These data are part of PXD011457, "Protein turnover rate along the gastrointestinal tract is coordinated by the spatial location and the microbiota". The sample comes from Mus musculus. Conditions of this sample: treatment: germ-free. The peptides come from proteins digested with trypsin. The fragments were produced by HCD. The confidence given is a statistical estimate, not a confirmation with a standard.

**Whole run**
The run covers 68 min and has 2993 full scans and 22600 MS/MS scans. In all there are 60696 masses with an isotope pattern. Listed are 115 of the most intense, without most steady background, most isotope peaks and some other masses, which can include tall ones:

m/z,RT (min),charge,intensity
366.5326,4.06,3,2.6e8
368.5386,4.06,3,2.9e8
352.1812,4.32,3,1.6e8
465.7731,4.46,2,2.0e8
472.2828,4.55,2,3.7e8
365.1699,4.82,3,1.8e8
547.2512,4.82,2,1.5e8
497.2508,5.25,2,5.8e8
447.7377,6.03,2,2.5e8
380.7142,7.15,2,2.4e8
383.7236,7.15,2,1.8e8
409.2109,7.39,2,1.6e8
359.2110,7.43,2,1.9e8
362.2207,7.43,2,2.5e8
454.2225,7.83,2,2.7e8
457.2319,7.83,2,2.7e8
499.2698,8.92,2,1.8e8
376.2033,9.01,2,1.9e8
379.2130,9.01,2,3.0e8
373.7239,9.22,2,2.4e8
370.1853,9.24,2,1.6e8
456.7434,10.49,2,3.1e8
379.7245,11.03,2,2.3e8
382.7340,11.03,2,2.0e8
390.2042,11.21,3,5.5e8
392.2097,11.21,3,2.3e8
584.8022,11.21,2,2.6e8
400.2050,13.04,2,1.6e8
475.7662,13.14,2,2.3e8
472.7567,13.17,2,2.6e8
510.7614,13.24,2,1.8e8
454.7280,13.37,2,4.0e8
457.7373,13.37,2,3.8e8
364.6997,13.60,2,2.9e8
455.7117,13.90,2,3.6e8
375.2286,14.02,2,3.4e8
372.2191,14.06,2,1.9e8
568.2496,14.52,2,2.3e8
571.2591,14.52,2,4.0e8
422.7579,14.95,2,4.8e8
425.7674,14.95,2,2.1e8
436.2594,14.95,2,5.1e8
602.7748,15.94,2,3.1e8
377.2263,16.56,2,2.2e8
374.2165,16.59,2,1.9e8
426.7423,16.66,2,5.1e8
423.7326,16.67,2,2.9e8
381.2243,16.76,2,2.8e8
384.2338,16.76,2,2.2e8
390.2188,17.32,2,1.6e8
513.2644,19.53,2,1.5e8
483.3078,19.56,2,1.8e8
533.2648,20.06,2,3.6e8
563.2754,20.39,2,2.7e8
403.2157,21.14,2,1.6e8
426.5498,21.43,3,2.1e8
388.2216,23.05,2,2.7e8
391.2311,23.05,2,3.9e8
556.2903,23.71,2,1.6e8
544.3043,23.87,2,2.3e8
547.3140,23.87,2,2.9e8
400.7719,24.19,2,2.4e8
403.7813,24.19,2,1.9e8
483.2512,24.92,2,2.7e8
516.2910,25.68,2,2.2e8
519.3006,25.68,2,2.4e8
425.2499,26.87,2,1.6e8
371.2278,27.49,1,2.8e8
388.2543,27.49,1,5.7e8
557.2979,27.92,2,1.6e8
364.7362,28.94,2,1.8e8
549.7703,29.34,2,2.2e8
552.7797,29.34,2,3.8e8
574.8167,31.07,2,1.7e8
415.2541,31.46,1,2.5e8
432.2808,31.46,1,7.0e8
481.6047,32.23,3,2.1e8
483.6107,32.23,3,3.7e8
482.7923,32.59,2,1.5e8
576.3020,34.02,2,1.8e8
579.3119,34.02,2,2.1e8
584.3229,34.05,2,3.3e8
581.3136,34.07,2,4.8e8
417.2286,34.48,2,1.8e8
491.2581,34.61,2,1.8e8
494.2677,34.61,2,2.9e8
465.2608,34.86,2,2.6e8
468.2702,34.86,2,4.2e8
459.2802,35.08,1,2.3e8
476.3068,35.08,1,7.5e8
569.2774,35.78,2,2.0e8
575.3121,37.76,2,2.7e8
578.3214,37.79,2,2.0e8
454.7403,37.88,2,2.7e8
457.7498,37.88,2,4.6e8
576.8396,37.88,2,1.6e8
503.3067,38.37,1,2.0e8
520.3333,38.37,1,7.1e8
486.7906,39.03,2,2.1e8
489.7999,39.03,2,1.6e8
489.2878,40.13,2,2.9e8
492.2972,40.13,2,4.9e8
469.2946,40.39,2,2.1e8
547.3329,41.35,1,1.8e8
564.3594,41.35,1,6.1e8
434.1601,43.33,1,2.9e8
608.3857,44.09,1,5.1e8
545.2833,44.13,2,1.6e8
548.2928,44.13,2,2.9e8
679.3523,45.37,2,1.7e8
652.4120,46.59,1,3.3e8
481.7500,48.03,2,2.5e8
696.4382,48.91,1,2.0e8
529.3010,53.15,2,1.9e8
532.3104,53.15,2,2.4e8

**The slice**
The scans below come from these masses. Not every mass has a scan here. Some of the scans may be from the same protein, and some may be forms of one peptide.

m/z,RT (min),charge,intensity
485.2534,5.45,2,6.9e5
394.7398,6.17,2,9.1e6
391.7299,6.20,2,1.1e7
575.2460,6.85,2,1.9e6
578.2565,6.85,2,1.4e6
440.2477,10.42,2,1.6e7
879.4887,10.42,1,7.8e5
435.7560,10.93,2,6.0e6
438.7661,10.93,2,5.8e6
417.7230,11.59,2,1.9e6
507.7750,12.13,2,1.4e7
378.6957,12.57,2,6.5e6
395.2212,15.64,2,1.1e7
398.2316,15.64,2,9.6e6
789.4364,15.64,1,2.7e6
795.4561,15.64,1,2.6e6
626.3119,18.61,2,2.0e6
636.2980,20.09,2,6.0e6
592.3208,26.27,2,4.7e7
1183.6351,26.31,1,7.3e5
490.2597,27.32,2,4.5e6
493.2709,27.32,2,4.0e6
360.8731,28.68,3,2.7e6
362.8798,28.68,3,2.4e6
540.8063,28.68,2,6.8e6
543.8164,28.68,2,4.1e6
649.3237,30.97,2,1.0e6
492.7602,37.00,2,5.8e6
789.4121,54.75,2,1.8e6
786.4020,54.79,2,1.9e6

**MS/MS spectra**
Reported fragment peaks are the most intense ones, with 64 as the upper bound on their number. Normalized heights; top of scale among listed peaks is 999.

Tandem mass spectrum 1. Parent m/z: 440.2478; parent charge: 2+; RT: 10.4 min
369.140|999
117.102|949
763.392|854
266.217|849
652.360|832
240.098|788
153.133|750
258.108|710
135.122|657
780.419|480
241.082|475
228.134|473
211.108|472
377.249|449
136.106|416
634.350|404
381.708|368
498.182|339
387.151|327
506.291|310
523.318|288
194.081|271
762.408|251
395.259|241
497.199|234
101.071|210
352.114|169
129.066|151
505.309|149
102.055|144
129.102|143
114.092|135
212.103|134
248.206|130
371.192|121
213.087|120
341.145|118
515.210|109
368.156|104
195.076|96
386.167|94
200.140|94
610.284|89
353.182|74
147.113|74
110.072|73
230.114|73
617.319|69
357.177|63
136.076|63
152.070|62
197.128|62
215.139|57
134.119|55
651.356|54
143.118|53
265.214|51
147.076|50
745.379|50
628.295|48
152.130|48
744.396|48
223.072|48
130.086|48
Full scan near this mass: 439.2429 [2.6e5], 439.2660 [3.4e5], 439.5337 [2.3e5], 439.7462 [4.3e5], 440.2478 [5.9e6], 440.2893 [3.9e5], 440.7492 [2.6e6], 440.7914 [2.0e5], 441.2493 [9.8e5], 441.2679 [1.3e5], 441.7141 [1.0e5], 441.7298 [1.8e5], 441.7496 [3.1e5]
Best hit: VQEQELK(+6) [0.99]
Protein: MICOS complex subunit Mic60 (Immt, Q8CAQ8)
Fragment annotation: y1 at 153.133; y2 at 266.217; y3 at 395.259; y4 at 523.318; y5 at 652.360; y6 at 780.419; b2 at 228.134; b3 at 357.177; y1-H2O at 135.122; y1-NH3 at 136.106; y2-H2O at 248.206; y3-H2O at 377.249; y4-H2O at 505.309; y4-NH3 at 506.291; y5-H2O at 634.350; y6-H2O at 762.408; y6-NH3 at 763.392; y6-H2O++ at 381.708; b2-NH3 at 211.108; a2 at 200.140; internal-QE-CO at 230.114; internal-QE-H2O at 240.098; internal-QE at 258.108; internal-QEL-H2O at 353.182; internal-QEQ-H2O at 368.156; internal-EQE-H2O at 369.140; internal-QEL at 371.192; internal-QEQ at 386.167; internal-EQE at 387.151; internal-QEQE at 515.210; Imm-Q at 101.071; Imm-E at 102.055

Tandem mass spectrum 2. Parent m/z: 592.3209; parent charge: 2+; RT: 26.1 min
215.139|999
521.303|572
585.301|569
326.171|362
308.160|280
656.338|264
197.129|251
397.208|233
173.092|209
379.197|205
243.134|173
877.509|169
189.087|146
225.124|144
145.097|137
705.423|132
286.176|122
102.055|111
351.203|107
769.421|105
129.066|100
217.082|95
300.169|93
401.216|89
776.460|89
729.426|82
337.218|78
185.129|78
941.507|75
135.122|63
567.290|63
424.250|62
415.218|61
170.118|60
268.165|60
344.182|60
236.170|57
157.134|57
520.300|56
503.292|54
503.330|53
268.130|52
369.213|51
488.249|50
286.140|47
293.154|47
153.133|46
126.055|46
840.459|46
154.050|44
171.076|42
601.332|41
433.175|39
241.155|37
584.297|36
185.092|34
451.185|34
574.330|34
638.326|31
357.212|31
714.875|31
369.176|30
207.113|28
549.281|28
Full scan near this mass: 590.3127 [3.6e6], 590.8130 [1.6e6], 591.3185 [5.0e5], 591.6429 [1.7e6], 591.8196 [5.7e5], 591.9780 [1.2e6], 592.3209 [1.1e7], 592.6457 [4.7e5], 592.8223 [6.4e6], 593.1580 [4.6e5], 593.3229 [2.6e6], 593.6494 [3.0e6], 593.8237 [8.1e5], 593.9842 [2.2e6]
Best hit: EITALAPSTM(ox)K(+6) [0.99]
Protein: Actin, cytoplasmic 1 (Actb, P60710) (or a close relative)
Fragment annotation: y1 at 153.133; y2 at 300.169; y3 at 401.216; y4 at 488.249; y5 at 585.301; y5++ at 293.154; y6 at 656.338; y7 at 769.421; y8 at 840.459; y9 at 941.507; b2 at 243.134; b3 at 344.182; b4 at 415.218; y1-H2O at 135.122; y2-CH4SO at 236.170; y3-CH4SO at 337.218; y4-CH4SO at 424.250; y5-CH4SO at 521.303; y5-H2O at 567.290; y6-H2O at 638.326; y7-CH4SO at 705.423; y8-CH4SO at 776.460; y9-CH4SO at 877.509; b2-H2O at 225.124; b3-H2O at 326.171; b4-H2O at 397.208; a1 at 102.055; a2 at 215.139; internal-TA-CO at 145.097; internal-AL-CO at 157.134; internal-ST-H2O at 171.076; internal-TA at 173.092; internal-PS at 185.092; internal-AL at 185.129; internal-ST at 189.087; internal-PST-H2O at 268.130; internal-ITA-H2O at 268.165; internal-PST at 286.140; internal-ITA at 286.176; internal-TALA at 357.212; internal-LAPS at 369.213; internal-PSTM(ox) at 433.175

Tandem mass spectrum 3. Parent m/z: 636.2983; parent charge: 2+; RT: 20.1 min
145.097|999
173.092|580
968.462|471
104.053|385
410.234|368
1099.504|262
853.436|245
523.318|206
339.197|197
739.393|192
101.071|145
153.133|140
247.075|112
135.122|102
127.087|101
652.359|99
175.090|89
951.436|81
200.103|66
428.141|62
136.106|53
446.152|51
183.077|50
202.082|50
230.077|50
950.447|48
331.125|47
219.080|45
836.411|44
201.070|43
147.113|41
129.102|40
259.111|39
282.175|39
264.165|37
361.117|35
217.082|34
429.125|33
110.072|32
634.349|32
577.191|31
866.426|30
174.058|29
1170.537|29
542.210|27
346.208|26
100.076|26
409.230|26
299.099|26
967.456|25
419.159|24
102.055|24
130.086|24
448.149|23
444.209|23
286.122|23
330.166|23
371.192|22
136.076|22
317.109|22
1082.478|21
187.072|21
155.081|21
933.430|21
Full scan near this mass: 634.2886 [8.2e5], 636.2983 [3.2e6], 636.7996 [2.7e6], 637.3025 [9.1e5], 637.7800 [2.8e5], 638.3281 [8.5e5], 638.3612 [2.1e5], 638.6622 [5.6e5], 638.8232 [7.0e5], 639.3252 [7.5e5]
Best hit: TAMDNSEIAGEK(+6) [0.99]
Protein: MICOS complex subunit Mic60 (Immt, Q8CAQ8)
Fragment annotation: y1 at 153.133; y2 at 282.175; y3 at 339.197; y4 at 410.234; y5 at 523.318; y6 at 652.359; y7 at 739.393; y8 at 853.436; y9 at 968.462; y10 at 1099.504; y11 at 1170.537; b2 at 173.092; b4 at 419.159; y1-H2O at 135.122; y1-NH3 at 136.106; y2-H2O at 264.165; y6-H2O at 634.349; y8-NH3 at 836.411; y9-H2O at 950.447; y9-NH3 at 951.436; y10-NH3 at 1082.478; b2-H2O at 155.081; b3-H2O at 286.122; a2 at 145.097; internal-GE at 187.072; internal-NS at 202.082; internal-SE at 217.082; internal-MD-CO at 219.080; internal-DN at 230.077; internal-MD at 247.075; internal-DNS-H2O at 299.099; internal-DNS at 317.109; internal-SEI at 330.166; internal-NSE at 331.125; internal-MDN at 361.117; internal-EIAG at 371.192; internal-NSEI at 444.209; internal-DNSE at 446.152; internal-MDNS at 448.149; Imm-E at 102.055; Imm-M at 104.053

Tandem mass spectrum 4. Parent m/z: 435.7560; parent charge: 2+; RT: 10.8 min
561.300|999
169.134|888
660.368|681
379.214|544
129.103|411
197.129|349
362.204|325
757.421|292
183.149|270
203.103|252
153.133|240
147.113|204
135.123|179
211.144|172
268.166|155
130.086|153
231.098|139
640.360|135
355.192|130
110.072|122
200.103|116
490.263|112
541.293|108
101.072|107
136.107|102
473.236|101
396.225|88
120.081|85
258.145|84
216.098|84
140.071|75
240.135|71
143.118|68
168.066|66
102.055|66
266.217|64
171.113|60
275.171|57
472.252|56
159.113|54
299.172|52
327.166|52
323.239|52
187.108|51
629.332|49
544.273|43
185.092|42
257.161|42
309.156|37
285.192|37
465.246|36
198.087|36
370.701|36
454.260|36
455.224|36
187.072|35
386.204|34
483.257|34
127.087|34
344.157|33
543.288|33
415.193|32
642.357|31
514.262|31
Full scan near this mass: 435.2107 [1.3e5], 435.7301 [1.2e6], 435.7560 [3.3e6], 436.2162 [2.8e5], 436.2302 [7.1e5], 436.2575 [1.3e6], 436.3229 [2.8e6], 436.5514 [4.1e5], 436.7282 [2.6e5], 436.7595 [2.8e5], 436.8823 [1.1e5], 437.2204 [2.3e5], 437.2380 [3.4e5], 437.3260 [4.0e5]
Best hit: LPVAQSQK [0.99]
Protein: MICOS complex subunit Mic60 (Immt, Q8CAQ8)
Fragment annotation: y1 at 147.113; y2 at 275.171; y3 at 362.204; y4 at 490.263; y5 at 561.300; y6 at 660.368; y7 at 757.421; y7++ at 379.214; b2 at 211.144; y1-H2O at 129.103; y1-NH3 at 130.086; y2-H2O at 257.161; y2-NH3 at 258.145; y4-H2O at 472.252; y4-NH3 at 473.236; y5-H2O at 543.288; y5-NH3 at 544.273; y6-H2O at 642.357; y7-NH3++ at 370.701; a2 at 183.149; internal-VA-CO at 143.118; internal-PV-CO at 169.134; internal-VA at 171.113; internal-PV at 197.129; internal-QS-H2O at 198.087; internal-AQ at 200.103; internal-QS at 216.098; internal-PVA at 268.166; internal-VAQ at 299.172; internal-QSQ at 344.157; internal-VAQS at 386.204; internal-PVAQ at 396.225; internal-AQSQ at 415.193; internal-PVAQS at 483.257; Imm-Q at 101.072

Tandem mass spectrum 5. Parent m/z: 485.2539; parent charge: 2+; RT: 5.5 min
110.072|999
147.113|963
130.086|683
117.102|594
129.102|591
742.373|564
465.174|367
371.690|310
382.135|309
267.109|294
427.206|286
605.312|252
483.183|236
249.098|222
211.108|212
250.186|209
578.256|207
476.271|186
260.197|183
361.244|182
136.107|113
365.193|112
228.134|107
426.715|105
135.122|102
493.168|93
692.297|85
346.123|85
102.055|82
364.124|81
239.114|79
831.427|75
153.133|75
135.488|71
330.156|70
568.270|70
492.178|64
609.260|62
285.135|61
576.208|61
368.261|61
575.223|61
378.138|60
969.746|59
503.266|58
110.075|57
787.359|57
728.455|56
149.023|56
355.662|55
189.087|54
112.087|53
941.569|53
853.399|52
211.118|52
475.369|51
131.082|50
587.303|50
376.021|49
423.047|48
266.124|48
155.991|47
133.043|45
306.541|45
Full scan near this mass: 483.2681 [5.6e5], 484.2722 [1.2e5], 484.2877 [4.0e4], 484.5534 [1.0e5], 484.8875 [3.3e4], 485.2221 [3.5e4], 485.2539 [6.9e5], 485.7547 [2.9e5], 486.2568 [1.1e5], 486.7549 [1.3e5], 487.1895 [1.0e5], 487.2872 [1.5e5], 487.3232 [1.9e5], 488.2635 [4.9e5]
Best hit: VQHEDTIK [0.99]
Protein: MICOS complex subunit Mic60 (Immt, Q8CAQ8)
Fragment annotation: y1 at 147.113; y2 at 260.197; y3 at 361.244; y4 at 476.271; y5 at 605.312; y6 at 742.373; y6++ at 371.690; b2 at 228.134; b3 at 365.193; b5 at 609.260; b6++ at 355.662; y1-H2O at 129.102; y1-NH3 at 130.086; y5-H2O at 587.303; y7-NH3 at 853.399; y7-H2O++ at 426.715; y7-NH3++ at 427.206; b2-NH3 at 211.108; b6-H2O at 692.297; internal-HE-CO at 239.114; internal-HE-H2O at 249.098; internal-QH at 266.124; internal-HE at 267.109; internal-EDT at 346.123; internal-HED-H2O at 364.124; internal-HED at 382.135; internal-HEDT at 483.183; Imm-E at 102.055; Imm-H at 110.072

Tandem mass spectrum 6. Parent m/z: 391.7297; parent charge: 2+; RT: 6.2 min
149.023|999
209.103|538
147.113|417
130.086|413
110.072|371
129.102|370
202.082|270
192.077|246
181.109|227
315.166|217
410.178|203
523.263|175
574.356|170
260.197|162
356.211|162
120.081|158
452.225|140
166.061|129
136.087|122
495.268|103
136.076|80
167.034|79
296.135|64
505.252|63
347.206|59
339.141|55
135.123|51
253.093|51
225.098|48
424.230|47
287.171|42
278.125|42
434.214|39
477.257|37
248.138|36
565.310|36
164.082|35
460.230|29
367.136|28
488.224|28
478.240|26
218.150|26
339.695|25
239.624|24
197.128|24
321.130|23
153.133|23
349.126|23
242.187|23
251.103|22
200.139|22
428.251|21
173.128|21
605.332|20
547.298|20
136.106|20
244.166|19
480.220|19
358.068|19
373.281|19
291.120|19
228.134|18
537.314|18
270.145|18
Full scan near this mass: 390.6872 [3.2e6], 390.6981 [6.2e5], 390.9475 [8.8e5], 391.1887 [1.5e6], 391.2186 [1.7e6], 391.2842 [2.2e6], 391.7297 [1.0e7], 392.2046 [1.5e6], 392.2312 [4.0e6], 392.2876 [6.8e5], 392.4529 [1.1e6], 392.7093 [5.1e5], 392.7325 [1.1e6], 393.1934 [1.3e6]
Best hit: AHSNILK [0.99]
Protein: MICOS complex subunit Mic60 (Immt, Q8CAQ8)
Fragment annotation: y1 at 147.113; y2 at 260.197; y3 at 373.281; y4++ at 244.166; y5 at 574.356; y6++ at 356.211; b2 at 209.103; b3 at 296.135; b4 at 410.178; b5 at 523.263; y1-H2O at 129.102; y1-NH3 at 130.086; y2-H2O at 242.187; y6-H2O++ at 347.206; b3-H2O at 278.125; b5-H2O at 505.252; a2 at 181.109; a5 at 495.268; internal-NI-CO at 200.139; internal-SN at 202.082; internal-HS at 225.098; internal-NI at 228.134; internal-SNI at 315.166; internal-HSN-H2O at 321.130; internal-HSN at 339.141; internal-SNIL at 428.251; internal-HSNI at 452.225; Imm-H at 110.072

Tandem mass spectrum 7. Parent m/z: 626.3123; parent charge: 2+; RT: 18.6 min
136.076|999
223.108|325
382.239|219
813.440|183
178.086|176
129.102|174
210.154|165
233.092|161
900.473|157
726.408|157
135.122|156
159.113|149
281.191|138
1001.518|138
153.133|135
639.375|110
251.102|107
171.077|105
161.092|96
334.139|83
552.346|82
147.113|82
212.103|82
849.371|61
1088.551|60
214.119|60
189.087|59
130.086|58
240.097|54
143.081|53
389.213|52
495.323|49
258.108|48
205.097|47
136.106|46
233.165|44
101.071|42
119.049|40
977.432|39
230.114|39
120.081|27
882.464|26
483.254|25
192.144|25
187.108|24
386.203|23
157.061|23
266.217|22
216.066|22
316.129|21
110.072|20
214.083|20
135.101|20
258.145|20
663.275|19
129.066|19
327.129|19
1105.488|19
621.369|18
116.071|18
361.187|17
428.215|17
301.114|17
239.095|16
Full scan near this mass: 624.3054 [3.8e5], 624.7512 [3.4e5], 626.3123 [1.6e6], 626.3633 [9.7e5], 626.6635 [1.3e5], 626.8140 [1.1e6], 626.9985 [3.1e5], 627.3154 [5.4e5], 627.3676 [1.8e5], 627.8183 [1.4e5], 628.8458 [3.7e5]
Best hit: YSTSSSSGLTAGK(+6) [0.99]
Protein: MICOS complex subunit Mic60 (Immt, Q8CAQ8)
Fragment annotation: y1 at 153.133; y2 at 210.154; y3 at 281.191; y4 at 382.239; y5 at 495.323; y6 at 552.346; y7 at 639.375; y8 at 726.408; y9 at 813.440; y10 at 900.473; y11 at 1001.518; y12 at 1088.551; b2 at 251.102; y1-H2O at 135.122; y1-NH3 at 136.106; y2-H2O at 192.144; y7-H2O at 621.369; y10-H2O at 882.464; b2-H2O at 233.092; b3-H2O at 334.139; a2 at 223.108; internal-AG-CO at 101.071; internal-AG at 129.066; internal-ST-CO at 161.092; internal-ST-H2O at 171.077; internal-ST at 189.087; internal-TAG-H2O at 212.103; internal-TAG at 230.114; internal-SGL at 258.145; Imm-Y at 136.076

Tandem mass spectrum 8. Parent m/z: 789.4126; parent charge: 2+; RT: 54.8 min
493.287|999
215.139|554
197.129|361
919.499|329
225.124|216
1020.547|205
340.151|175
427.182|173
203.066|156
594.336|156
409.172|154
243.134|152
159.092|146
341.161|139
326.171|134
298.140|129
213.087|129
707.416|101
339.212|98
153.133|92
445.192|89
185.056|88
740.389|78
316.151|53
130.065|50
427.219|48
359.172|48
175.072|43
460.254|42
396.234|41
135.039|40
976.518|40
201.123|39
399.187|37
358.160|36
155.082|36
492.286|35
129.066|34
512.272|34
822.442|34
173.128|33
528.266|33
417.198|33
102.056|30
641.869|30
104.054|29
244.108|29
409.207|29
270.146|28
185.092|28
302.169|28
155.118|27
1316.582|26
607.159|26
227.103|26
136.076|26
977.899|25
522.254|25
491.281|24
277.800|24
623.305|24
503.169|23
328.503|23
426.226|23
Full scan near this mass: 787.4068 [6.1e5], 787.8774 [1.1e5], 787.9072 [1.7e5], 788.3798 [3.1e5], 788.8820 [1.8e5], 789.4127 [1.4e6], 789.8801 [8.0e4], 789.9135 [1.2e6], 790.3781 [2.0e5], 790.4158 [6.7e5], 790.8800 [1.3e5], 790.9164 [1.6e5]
Best hit: ELDSITPDITPGWK(+6) [0.99]
Protein: MICOS complex subunit Mic60 (Immt, Q8CAQ8)
Fragment annotation: y1 at 153.133; y2 at 339.212; y3 at 396.234; y4 at 493.287; y5 at 594.336; y6 at 707.416; y7 at 822.442; y8 at 919.499; y8++ at 460.254; y9 at 1020.547; b2 at 243.134; b3 at 358.160; b4 at 445.192; b2-H2O at 225.124; b3-H2O at 340.151; b4-H2O at 427.182; a1 at 102.056; a2 at 215.139; a4 at 417.198; internal-PG at 155.082; internal-SI-CO at 173.128; internal-DS-CO at 175.072; internal-DS-H2O at 185.056; internal-PD-CO at 185.092; internal-SI at 201.123; internal-DS at 203.066; internal-PD at 213.087; internal-GW at 244.108; internal-LDS-H2O at 298.140; internal-SIT at 302.169; internal-LDS at 316.151; internal-PDI at 326.171; internal-PGW at 341.161; internal-ITPD at 427.219; Imm-W at 159.092

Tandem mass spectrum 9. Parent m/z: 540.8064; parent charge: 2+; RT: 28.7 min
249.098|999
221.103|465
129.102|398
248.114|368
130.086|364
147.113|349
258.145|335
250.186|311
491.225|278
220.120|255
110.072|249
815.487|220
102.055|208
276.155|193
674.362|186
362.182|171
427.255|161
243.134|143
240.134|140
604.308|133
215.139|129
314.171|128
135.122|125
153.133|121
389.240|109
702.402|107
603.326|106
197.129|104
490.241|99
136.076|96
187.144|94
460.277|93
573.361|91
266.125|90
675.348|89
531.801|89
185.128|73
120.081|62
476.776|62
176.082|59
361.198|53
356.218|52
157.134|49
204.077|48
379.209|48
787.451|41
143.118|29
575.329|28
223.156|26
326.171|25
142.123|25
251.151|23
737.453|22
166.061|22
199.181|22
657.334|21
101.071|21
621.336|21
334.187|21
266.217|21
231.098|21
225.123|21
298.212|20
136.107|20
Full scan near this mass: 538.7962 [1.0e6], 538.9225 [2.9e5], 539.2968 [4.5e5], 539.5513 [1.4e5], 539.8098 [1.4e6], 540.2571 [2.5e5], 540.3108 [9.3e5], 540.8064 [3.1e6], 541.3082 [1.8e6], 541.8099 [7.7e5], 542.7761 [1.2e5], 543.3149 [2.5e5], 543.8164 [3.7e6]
Best hit: QHIELALEK [0.99]
Protein: MICOS complex subunit Mic60 (Immt, Q8CAQ8)
Fragment annotation: y1 at 147.113; y2 at 276.155; y3 at 389.240; y4 at 460.277; y5 at 573.361; y6 at 702.402; y7 at 815.487; y8++ at 476.776; b2 at 266.125; b3 at 379.209; b5 at 621.336; y1-H2O at 129.102; y1-NH3 at 130.086; y2-H2O at 258.145; b2-H2O at 248.114; b2-NH3 at 249.098; b3-H2O at 361.198; b3-NH3 at 362.182; b4-H2O at 490.241; b4-NH3 at 491.225; b5-H2O at 603.326; b5-NH3 at 604.308; b6-H2O at 674.362; b6-NH3 at 675.348; b7-H2O at 787.451; a1 at 101.071; p-H2O++ at 531.801; internal-LA-CO at 157.134; internal-LA at 185.128; internal-IE-CO at 215.139; internal-HI-CO at 223.156; internal-IE-H2O at 225.123; internal-IE at 243.134; internal-HI at 251.151; internal-LAL at 298.212; internal-ELA at 314.171; internal-IEL at 356.218; internal-IELA at 427.255; Imm-E at 102.055; Imm-H at 110.072

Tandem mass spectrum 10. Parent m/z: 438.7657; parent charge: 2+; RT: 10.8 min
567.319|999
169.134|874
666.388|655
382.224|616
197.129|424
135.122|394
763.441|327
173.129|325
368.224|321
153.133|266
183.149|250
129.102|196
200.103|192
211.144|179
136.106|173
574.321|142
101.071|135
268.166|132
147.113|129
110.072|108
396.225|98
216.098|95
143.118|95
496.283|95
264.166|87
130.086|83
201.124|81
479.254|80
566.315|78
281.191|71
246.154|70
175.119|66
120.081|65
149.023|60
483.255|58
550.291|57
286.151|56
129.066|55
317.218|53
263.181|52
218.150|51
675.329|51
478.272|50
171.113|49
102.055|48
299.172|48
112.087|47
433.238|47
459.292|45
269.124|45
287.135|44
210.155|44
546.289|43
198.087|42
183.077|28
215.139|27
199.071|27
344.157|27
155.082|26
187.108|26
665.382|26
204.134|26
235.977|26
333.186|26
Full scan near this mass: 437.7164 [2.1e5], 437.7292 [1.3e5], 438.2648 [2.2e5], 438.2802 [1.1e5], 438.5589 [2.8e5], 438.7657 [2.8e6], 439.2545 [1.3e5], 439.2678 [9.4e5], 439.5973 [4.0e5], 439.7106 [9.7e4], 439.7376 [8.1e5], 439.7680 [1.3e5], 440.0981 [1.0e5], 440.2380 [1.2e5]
Against scan 4, this peptide measures about 6.02 Da heavier. Recurring here: that scan's b2. Moved by the same mass: scan 4's y1 to 153.133, y2 to 281.191, y3 to 368.224, y4 to 496.283, y5 to 567.319.
Best hit: LPVAQSQK(+6) [0.99]
Protein: MICOS complex subunit Mic60 (Immt, Q8CAQ8)
Fragment annotation: y1 at 153.133; y2 at 281.191; y3 at 368.224; y4 at 496.283; y5 at 567.319; y6 at 666.388; y7 at 763.441; y7++ at 382.224; b2 at 211.144; y1-H2O at 135.122; y1-NH3 at 136.106; y2-H2O at 263.181; y2-NH3 at 264.166; y4-H2O at 478.272; y4-NH3 at 479.254; y5-NH3 at 550.291; a2 at 183.149; internal-VA-CO at 143.118; internal-PV-CO at 169.134; internal-VA at 171.113; internal-PV at 197.129; internal-QS-H2O at 198.087; internal-AQ at 200.103; internal-QS at 216.098; internal-PVA at 268.166; internal-AQS-H2O at 269.124; internal-AQS at 287.135; internal-VAQ at 299.172; internal-QSQ at 344.157; internal-PVAQ at 396.225; internal-PVAQS at 483.255; Imm-Q at 101.071

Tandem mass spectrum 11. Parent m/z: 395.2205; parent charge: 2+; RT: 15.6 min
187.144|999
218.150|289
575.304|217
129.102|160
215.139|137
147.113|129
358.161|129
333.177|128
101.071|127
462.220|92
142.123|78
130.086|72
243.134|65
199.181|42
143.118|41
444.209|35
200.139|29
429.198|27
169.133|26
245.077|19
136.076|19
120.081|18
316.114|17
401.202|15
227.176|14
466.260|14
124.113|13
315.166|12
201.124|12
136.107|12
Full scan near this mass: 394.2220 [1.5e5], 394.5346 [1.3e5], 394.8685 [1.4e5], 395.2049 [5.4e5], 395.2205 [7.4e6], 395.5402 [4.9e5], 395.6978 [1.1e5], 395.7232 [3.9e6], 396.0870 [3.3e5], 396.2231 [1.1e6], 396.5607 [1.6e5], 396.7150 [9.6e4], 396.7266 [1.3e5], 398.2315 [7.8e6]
Best hit: TIIEDAK [0.99]
Protein: MICOS complex subunit Mic60 (Immt, Q8CAQ8)
Fragment annotation: y1 at 147.113; y2 at 218.150; y3 at 333.177; y4 at 462.220; y5 at 575.304; b2 at 215.139; y1-H2O at 129.102; y1-NH3 at 130.086; y2-H2O at 200.139; y2-NH3 at 201.124; y3-H2O at 315.166; y4-H2O at 444.209; a2 at 187.144; internal-II-CO at 199.181; internal-II at 227.176; internal-IE at 243.134; internal-ED at 245.077; internal-EDA at 316.114; internal-IED at 358.161; internal-IEDA at 429.198

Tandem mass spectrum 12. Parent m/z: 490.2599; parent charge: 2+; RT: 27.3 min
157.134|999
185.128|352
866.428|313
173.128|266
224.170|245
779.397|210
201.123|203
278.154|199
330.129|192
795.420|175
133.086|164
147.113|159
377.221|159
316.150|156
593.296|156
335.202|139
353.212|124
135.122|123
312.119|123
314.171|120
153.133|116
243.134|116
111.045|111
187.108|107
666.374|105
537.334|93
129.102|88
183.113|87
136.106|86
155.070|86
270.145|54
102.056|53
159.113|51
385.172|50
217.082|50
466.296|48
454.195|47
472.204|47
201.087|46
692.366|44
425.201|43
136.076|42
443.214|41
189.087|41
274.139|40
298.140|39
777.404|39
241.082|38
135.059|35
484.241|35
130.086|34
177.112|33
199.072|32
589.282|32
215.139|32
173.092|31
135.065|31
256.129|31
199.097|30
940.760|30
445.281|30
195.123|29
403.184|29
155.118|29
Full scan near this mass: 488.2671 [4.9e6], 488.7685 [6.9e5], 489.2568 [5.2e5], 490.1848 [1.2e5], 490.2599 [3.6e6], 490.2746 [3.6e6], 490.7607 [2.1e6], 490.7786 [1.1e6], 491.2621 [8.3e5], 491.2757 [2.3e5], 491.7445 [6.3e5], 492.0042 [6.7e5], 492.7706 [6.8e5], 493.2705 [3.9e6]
Best hit: ISSVSEVMK [0.99]
Protein: MICOS complex subunit Mic60 (Immt, Q8CAQ8)
Fragment annotation: y1 at 147.113; y2 at 278.154; y3 at 377.221; y5 at 593.296; y6 at 692.366; y7 at 779.397; y8 at 866.428; b2 at 201.123; y1-H2O at 129.102; y1-NH3 at 130.086; y8-NH3++ at 425.201; b2-H2O at 183.113; b3-H2O at 270.145; a2 at 173.128; internal-SSV-H2O at 256.129; internal-SSV at 274.139; internal-VSE-H2O at 298.140; internal-VSE at 316.150; internal-SVSE at 403.184; Imm-E at 102.056

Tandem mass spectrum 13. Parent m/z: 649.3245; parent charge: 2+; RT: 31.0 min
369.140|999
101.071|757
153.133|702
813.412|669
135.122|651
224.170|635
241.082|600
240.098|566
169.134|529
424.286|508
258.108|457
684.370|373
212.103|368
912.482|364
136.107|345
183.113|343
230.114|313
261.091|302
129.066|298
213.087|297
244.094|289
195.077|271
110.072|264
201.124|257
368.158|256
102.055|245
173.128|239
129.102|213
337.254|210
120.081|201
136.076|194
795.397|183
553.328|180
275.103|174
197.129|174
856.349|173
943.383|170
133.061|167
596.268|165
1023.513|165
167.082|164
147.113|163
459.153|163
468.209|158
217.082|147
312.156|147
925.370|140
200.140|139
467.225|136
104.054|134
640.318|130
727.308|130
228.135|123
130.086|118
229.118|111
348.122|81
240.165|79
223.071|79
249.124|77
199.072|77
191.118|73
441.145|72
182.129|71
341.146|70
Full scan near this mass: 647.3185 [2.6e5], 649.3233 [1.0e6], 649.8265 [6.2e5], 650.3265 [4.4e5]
Best hit: QEQVEMESLAK(+6) [0.99]
Protein: MICOS complex subunit Mic60 (Immt, Q8CAQ8)
Fragment annotation: y1 at 153.133; y2 at 224.170; y3 at 337.254; y4 at 424.286; y5 at 553.328; y6 at 684.370; y7 at 813.412; y8 at 912.482; b2 at 258.108; y1-H2O at 135.122; y1-NH3 at 136.107; y7-H2O at 795.397; y9-NH3 at 1023.513; b2-H2O at 240.098; b2-NH3 at 241.082; b3-H2O at 368.158; b3-NH3 at 369.140; b4-H2O at 467.225; b4-NH3 at 468.209; b5-H2O at 596.268; b6-H2O at 727.308; b7-H2O at 856.349; b8-H2O at 943.383; a1 at 101.071; a2 at 230.114; p-H2O++ at 640.318; internal-SL-CO at 173.128; internal-SL-H2O at 183.113; internal-ES-H2O at 199.072; internal-QV-CO at 200.140; internal-SL at 201.124; internal-ES at 217.082; internal-QV at 228.135; internal-VE at 229.118; internal-EM at 261.091; internal-MES at 348.122; Imm-E at 102.055; Imm-M at 104.054

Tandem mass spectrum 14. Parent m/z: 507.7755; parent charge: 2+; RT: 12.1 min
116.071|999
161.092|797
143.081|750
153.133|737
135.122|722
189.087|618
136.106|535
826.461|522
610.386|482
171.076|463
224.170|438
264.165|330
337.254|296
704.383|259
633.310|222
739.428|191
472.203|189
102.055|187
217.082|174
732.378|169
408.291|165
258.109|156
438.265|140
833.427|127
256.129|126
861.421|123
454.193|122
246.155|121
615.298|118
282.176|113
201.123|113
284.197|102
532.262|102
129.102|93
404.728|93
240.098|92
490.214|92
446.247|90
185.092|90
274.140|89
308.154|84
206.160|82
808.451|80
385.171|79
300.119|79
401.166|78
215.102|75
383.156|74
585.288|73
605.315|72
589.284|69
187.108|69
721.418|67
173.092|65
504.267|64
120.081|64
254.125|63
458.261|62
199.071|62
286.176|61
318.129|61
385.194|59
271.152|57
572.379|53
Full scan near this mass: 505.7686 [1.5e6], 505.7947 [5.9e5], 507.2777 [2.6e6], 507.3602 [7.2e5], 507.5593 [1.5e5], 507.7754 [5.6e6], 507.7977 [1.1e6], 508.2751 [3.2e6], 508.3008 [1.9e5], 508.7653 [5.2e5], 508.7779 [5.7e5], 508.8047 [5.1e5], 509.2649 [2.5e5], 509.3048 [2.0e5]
Best hit: STSETTALAK(+6) [0.99]
Protein: a variant or close relative of MICOS complex subunit Mic60 (Immt, Q8CAQ8)
Fragment annotation: y1 at 153.133; y2 at 224.170; y3 at 337.254; y4 at 408.291; y6 at 610.386; y7 at 739.428; y8 at 826.461; b2 at 189.087; y1-H2O at 135.122; y1-NH3 at 136.106; y2-H2O at 206.160; y7-H2O at 721.418; y8-H2O at 808.451; y8-H2O++ at 404.728; b2-H2O at 171.076; b3-H2O at 258.109; a2 at 161.092; internal-TA at 173.092; internal-SE-H2O at 199.071; internal-SE at 217.082; internal-TTA-H2O at 256.129; internal-TTA at 274.140; internal-TAL at 286.176; internal-TSE-H2O at 300.119; internal-TSE at 318.129; Imm-E at 102.055

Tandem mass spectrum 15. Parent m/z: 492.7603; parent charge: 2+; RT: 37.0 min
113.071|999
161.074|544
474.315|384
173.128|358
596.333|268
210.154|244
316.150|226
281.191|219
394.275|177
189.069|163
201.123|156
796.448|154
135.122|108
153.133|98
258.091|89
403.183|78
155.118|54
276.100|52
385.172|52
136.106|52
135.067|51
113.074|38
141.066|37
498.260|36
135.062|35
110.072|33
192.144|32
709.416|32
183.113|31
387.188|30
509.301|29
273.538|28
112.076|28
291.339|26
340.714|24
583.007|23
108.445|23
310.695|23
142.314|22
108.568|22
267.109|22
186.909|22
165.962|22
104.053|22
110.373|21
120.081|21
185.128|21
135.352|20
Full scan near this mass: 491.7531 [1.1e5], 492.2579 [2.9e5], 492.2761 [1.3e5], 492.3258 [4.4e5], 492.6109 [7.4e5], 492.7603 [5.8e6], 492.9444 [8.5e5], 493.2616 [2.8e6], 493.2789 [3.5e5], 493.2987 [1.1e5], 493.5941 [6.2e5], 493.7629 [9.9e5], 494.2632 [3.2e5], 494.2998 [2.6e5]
Best hit: GMSISDLAGK(+6) [0.99]
Protein: MICOS complex subunit Mic60 (Immt, Q8CAQ8)
Fragment annotation: y1 at 153.133; y2 at 210.154; y3 at 281.191; y4 at 394.275; y5 at 509.301; y6 at 596.333; y7 at 709.416; y8 at 796.448; b2 at 189.069; b3 at 276.100; y1-H2O at 135.122; y1-NH3 at 136.106; y2-H2O at 192.144; b3-H2O at 258.091; a2 at 161.074; internal-SI-CO at 173.128; internal-SI-H2O at 183.113; internal-LA at 185.128; internal-SI at 201.123; internal-ISD at 316.150; internal-SDLA at 387.188; internal-SISD at 403.183; Imm-M at 104.053

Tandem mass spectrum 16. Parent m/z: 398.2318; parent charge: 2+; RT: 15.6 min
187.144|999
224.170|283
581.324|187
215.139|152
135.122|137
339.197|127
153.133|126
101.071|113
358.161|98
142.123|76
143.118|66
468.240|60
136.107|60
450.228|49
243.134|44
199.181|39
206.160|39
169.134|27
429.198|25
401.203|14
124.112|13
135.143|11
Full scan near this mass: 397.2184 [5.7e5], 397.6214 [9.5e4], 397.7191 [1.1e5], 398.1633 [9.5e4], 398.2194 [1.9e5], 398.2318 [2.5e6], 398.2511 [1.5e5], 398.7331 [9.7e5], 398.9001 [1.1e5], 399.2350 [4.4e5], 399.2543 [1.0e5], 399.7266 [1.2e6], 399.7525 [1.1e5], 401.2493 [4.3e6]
Relative to scan 11, this peptide measures about 6.02 Da heavier. Shared peaks include scan 11's b2. Shifted by that mass: scan 11's y1 to 153.133, y2 to 224.170, y3 to 339.197, y4 to 468.240, y5 to 581.324.
Best hit: TIIEDAK(+6) [0.99]
Protein: MICOS complex subunit Mic60 (Immt, Q8CAQ8)
Fragment annotation: y1 at 153.133; y2 at 224.170; y3 at 339.197; y4 at 468.240; y5 at 581.324; b2 at 215.139; y1-H2O at 135.122; y1-NH3 at 136.107; y2-H2O at 206.160; y4-H2O at 450.228; a2 at 187.144; internal-IE at 243.134; internal-IED at 358.161; internal-IEDA at 429.198

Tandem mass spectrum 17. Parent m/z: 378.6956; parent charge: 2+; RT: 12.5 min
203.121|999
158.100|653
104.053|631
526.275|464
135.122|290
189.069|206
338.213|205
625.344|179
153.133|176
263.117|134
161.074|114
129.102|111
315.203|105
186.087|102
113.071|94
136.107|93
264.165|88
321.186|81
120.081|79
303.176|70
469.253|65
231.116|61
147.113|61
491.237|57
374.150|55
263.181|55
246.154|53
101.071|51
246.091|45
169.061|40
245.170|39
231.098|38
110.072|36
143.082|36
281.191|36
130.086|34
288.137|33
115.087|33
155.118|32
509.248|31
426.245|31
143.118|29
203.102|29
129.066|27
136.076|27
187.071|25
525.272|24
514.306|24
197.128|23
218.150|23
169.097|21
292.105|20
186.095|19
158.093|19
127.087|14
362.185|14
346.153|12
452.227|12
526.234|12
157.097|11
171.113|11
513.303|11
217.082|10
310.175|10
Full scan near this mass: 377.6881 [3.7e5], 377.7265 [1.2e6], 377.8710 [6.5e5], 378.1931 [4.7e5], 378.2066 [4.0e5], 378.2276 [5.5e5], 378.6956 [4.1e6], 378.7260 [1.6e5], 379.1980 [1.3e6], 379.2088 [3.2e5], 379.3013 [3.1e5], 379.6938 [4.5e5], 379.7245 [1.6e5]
Best hit: MVGMGQK(+6) [0.99]
Protein: Actin, cytoplasmic 1 (Actb, P60710) (or a close relative)
Fragment annotation: y1 at 153.133; y2 at 281.191; y3 at 338.213; y4 at 469.253; y5 at 526.275; y6 at 625.344; b2 at 231.116; b3 at 288.137; y1-H2O at 135.122; y1-NH3 at 136.107; y2-H2O at 263.181; y2-NH3 at 264.165; y3-NH3 at 321.186; y4-NH3 at 452.227; y5-NH3 at 509.248; a2 at 203.121; internal-VG-CO at 129.102; internal-VG at 157.097; internal-GQ-CO at 158.093; internal-GM-CO at 161.074; internal-GQ at 186.087; internal-GM at 189.069; internal-GMG at 246.091; internal-GMGQ at 374.150; Imm-Q at 101.071; Imm-M at 104.053

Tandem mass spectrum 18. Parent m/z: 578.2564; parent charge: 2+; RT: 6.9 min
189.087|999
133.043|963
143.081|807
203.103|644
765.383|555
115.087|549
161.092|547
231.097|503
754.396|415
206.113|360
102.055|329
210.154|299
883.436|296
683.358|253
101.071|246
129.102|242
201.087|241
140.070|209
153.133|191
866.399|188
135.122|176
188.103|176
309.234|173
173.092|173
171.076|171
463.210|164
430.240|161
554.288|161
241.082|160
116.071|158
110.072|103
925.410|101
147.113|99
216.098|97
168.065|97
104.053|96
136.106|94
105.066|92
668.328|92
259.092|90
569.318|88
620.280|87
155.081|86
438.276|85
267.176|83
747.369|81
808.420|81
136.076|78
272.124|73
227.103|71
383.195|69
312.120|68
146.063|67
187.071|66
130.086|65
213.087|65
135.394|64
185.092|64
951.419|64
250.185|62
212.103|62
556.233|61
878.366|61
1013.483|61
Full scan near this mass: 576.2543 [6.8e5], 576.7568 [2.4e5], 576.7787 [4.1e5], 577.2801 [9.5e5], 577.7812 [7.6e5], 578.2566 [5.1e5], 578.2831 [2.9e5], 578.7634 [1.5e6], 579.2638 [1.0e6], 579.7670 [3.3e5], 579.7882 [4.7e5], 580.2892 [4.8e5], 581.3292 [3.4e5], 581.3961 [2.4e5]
Best hit: TEC(cam)PNTNEGK(+6) [0.99]
Protein: MICOS complex subunit Mic60 (Immt, Q8CAQ8)
Fragment annotation: y1 at 153.133; y2 at 210.154; y5 at 554.288; y6 at 668.328; y7 at 765.383; y7++ at 383.195; y8 at 925.410; y8++ at 463.210; b2 at 231.097; y1-H2O at 135.122; y1-NH3 at 136.106; y7-H2O at 747.369; b2-H2O at 213.087; a2 at 203.103; internal-PNTNE at 556.233; Imm-E at 102.055; Imm-C(cam) at 133.043

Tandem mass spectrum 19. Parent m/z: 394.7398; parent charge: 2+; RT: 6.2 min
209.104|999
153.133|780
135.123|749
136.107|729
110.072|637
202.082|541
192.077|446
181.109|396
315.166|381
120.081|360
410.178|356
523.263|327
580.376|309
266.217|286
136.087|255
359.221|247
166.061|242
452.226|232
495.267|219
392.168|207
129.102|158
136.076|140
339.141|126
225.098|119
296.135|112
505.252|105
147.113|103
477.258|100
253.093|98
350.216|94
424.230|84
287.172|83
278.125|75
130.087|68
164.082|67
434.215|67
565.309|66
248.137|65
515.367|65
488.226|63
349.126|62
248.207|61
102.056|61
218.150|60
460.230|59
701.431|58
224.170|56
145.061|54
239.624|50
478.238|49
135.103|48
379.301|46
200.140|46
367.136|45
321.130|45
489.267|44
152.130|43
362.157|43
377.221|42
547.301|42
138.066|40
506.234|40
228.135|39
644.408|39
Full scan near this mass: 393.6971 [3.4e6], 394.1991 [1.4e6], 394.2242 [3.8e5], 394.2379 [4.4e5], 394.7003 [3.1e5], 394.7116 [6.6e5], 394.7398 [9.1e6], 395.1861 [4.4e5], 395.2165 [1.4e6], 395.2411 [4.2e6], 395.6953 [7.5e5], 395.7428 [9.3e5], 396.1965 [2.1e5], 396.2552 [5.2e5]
Compared with scan 6, this peptide measures about 6.02 Da heavier. Shared peaks include that scan's b2, b3, b4 and b5. Moved by the same mass, divided by the ion's charge: that scan's y1 to 153.133, y2 to 266.217, y3 to 379.301, y5 to 580.376, y6++ to 359.221.
Best hit: AHSNILK(+6) [0.99]
Protein: MICOS complex subunit Mic60 (Immt, Q8CAQ8)
Fragment annotation: y1 at 153.133; y2 at 266.217; y3 at 379.301; y5 at 580.376; y6++ at 359.221; b2 at 209.104; b3 at 296.135; b4 at 410.178; b5 at 523.263; y1-H2O at 135.123; y1-NH3 at 136.107; y2-H2O at 248.207; y6-H2O++ at 350.216; b3-H2O at 278.125; b4-H2O at 392.168; b5-H2O at 505.252; b5-NH3 at 506.234; a2 at 181.109; a5 at 495.267; internal-NI-CO at 200.140; internal-SN at 202.082; internal-HS at 225.098; internal-NI at 228.135; internal-SNI at 315.166; internal-HSN-H2O at 321.130; internal-HSN at 339.141; internal-HSNI at 452.226; Imm-H at 110.072

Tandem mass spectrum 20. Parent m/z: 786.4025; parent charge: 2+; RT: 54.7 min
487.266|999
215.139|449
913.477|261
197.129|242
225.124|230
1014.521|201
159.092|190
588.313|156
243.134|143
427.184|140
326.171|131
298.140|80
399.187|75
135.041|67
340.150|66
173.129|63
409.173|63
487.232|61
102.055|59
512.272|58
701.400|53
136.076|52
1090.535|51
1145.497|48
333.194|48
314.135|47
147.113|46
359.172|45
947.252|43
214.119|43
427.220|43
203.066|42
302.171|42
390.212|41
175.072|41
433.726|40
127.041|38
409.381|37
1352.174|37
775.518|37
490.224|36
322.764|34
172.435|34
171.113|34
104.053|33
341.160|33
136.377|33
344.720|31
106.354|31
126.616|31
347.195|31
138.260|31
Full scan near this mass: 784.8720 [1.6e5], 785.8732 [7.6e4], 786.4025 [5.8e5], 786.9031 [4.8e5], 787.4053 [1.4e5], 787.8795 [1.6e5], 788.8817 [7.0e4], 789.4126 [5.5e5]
Compared with scan 8, this peptide measures about 6.02 Da lighter. Shared peaks include scan 8's b2. Moved by the same mass: that scan's y1 to 147.113, y2 to 333.194, y3 to 390.212, y4 to 487.266, y5 to 588.313.
Best hit: ELDSITPDITPGWK [0.99]
Protein: MICOS complex subunit Mic60 (Immt, Q8CAQ8)
Fragment annotation: y1 at 147.113; y2 at 333.194; y3 at 390.212; y4 at 487.266; y5 at 588.313; y6 at 701.400; y8 at 913.477; y9 at 1014.521; b2 at 243.134; b2-H2O at 225.124; b3-H2O at 340.150; b4-H2O at 427.184; a1 at 102.055; a2 at 215.139; internal-DS-CO at 175.072; internal-DS at 203.066; internal-SIT at 302.171; internal-TPD at 314.135; internal-PDI at 326.171; internal-PGW at 341.160; internal-ITPD at 427.220; Imm-W at 159.092

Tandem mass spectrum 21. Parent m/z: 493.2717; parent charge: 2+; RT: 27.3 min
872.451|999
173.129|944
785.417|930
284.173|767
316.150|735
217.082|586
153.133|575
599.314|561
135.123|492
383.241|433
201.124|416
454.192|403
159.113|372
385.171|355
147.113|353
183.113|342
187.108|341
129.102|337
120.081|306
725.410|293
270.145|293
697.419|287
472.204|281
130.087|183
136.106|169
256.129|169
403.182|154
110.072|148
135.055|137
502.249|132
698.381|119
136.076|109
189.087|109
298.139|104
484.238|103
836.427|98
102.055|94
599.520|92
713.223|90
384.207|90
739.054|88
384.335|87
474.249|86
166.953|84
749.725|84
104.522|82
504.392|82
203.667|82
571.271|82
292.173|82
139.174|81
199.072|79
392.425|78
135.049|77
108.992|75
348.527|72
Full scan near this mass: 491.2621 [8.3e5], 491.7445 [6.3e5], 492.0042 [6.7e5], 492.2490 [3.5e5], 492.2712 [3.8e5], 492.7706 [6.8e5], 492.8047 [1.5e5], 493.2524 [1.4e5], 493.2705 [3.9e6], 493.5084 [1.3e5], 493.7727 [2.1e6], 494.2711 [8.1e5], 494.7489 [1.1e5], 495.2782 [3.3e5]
Against scan 12, this peptide measures about 6.02 Da heavier. Shared peaks include that scan's b2. Moved by the same mass: scan 12's y1 to 153.133, y2 to 284.173, y3 to 383.241, y5 to 599.314, y6 to 698.381.
Best hit: ISSVSEVMK(+6) [0.99]
Protein: MICOS complex subunit Mic60 (Immt, Q8CAQ8)
Fragment annotation: y1 at 153.133; y2 at 284.173; y3 at 383.241; y5 at 599.314; y6 at 698.381; y7 at 785.417; y8 at 872.451; b2 at 201.124; b5 at 474.249; y1-H2O at 135.123; y1-NH3 at 136.106; y7-H2O++ at 384.207; b2-H2O at 183.113; b3-H2O at 270.145; a2 at 173.129; internal-SV-CO at 159.113; internal-SV at 187.108; internal-SE-CO at 189.087; internal-SE-H2O at 199.072; internal-SE at 217.082; internal-VSE-H2O at 298.139; internal-VSE at 316.150; internal-SVSE at 403.182; Imm-E at 102.055

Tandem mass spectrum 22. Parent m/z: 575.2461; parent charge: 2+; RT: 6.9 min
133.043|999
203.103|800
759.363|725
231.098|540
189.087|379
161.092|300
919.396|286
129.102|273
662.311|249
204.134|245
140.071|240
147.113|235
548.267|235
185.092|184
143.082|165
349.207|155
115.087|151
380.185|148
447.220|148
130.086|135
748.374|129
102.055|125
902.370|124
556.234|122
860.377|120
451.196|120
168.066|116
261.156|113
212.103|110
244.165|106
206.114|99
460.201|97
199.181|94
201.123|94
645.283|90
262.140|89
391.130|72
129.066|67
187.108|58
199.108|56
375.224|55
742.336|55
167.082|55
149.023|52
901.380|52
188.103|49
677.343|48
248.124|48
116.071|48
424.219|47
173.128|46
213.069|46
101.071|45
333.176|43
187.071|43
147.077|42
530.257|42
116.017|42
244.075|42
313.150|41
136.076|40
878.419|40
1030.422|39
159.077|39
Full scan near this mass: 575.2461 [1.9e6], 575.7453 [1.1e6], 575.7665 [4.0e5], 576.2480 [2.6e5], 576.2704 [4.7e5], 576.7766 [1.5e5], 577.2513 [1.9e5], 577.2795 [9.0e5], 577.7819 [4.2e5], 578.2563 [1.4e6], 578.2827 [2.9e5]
Compared with scan 18, the neutral mass is about 6.02 Da lighter. Shared peaks include that scan's b2. Shifted by that mass: that scan's y1 to 147.113, y2 to 204.134, y5 to 548.267, y6 to 662.311, y7 to 759.363.
Best hit: TEC(cam)PNTNEGK [0.99]
Protein: MICOS complex subunit Mic60 (Immt, Q8CAQ8)
Fragment annotation: y1 at 147.113; y2 at 204.134; y3 at 333.176; y4 at 447.220; y5 at 548.267; y6 at 662.311; y7 at 759.363; y7++ at 380.185; y8 at 919.396; y8++ at 460.201; b2 at 231.098; b3 at 391.130; y1-H2O at 129.102; y1-NH3 at 130.086; y2-NH3 at 187.108; y5-H2O at 530.257; y6-NH3 at 645.283; y7-NH3 at 742.336; y8-H2O at 901.380; y8-NH3 at 902.370; y8-H2O++ at 451.196; y9-H2O at 1030.422; a2 at 203.103; internal-EG-CO at 159.077; internal-EG at 187.071; internal-PN at 212.103; internal-PNT at 313.150; internal-PNTNE at 556.234; Imm-E at 102.055; Imm-C(cam) at 133.043

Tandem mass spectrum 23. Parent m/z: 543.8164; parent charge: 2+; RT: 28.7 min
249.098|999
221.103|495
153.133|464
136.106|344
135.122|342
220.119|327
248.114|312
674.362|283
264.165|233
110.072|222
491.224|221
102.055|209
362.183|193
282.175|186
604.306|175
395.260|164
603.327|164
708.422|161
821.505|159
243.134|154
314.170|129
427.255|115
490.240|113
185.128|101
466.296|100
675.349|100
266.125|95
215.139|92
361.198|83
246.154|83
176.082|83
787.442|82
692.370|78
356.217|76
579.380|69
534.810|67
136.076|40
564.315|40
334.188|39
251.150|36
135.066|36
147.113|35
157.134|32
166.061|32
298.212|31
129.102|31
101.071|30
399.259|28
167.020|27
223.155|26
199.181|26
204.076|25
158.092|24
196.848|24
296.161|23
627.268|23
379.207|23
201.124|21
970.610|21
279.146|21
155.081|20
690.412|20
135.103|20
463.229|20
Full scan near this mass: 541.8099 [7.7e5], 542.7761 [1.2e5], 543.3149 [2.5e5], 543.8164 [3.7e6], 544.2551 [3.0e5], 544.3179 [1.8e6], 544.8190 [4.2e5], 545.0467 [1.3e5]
Relative to scan 9, the neutral mass is about 6.02 Da heavier. Recurring here: scan 9's b2 and b3. Shifted by that mass: scan 9's y1 to 153.133, y2 to 282.175, y3 to 395.260, y4 to 466.296, y5 to 579.380.
Best hit: QHIELALEK(+6) [0.99]
Protein: MICOS complex subunit Mic60 (Immt, Q8CAQ8)
Fragment annotation: y1 at 153.133; y2 at 282.175; y3 at 395.260; y4 at 466.296; y5 at 579.380; y6 at 708.422; y7 at 821.505; b2 at 266.125; b3 at 379.207; b6 at 692.370; y1-H2O at 135.122; y1-NH3 at 136.106; y2-H2O at 264.165; y6-H2O at 690.412; b2-H2O at 248.114; b2-NH3 at 249.098; b3-H2O at 361.198; b3-NH3 at 362.183; b4-H2O at 490.240; b4-NH3 at 491.224; b5-H2O at 603.327; b5-NH3 at 604.306; b6-H2O at 674.362; b6-NH3 at 675.349; b7-H2O at 787.442; a1 at 101.071; p-H2O++ at 534.810; internal-LA-CO at 157.134; internal-LA at 185.128; internal-IE-CO at 215.139; internal-HI-CO at 223.155; internal-IE at 243.134; internal-HI at 251.150; internal-ELA-H2O at 296.161; internal-LAL at 298.212; internal-ELA at 314.170; internal-IEL at 356.217; internal-IELA at 427.255; Imm-E at 102.055; Imm-H at 110.072

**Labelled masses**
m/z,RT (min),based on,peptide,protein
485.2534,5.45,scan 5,VQHEDTIK,Immt
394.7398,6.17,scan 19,AHSNILK(+6),Immt
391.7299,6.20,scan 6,AHSNILK,Immt
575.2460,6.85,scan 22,TEC(cam)PNTNEGK,Immt
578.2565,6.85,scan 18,TEC(cam)PNTNEGK(+6),Immt
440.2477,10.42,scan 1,VQEQELK(+6),Immt
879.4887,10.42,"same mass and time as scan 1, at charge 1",VQEQELK(+6),Immt
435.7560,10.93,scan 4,LPVAQSQK,Immt
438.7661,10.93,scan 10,LPVAQSQK(+6),Immt
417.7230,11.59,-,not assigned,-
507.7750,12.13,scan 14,STSETTALAK(+6),a variant or close relative of Immt
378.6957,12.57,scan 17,MVGMGQK(+6),Actb (or a close relative)
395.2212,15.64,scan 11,TIIEDAK,Immt
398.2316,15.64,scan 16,TIIEDAK(+6),Immt
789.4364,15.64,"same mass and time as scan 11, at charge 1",TIIEDAK,Immt
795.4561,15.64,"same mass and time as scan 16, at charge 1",TIIEDAK(+6),Immt
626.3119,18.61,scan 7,YSTSSSSGLTAGK(+6),Immt
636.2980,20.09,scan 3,TAMDNSEIAGEK(+6),Immt
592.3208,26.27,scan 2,EITALAPSTM(ox)K(+6),Actb (or a close relative)
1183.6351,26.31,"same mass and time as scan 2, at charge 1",EITALAPSTM(ox)K(+6),Actb (or a close relative)
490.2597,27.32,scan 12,ISSVSEVMK,Immt
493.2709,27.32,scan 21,ISSVSEVMK(+6),Immt
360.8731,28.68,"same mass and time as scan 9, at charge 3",QHIELALEK,Immt
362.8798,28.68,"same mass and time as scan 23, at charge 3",QHIELALEK(+6),Immt
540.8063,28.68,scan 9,QHIELALEK,Immt
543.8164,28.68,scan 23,QHIELALEK(+6),Immt
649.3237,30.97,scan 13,QEQVEMESLAK(+6),Immt
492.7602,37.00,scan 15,GMSISDLAGK(+6),Immt
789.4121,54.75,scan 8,ELDSITPDITPGWK(+6),Immt
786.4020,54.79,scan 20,ELDSITPDITPGWK,Immt

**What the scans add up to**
- Scans 1, 3, 4, 5, 6, 7, 8, 9, 10, 11, 12, 13, 14, 15, 16, 18, 19, 20, 21, 22 and 23: 14 peptides of MICOS complex subunit Mic60 (Immt, Q8CAQ8) or of its close relatives.
- Scans 2 and 17: 2 peptides of Actin, cytoplasmic 1 (Actb, P60710). These scans cover residues 44-50 and 316-326 of its 375 residues. Each could also come from a close relative.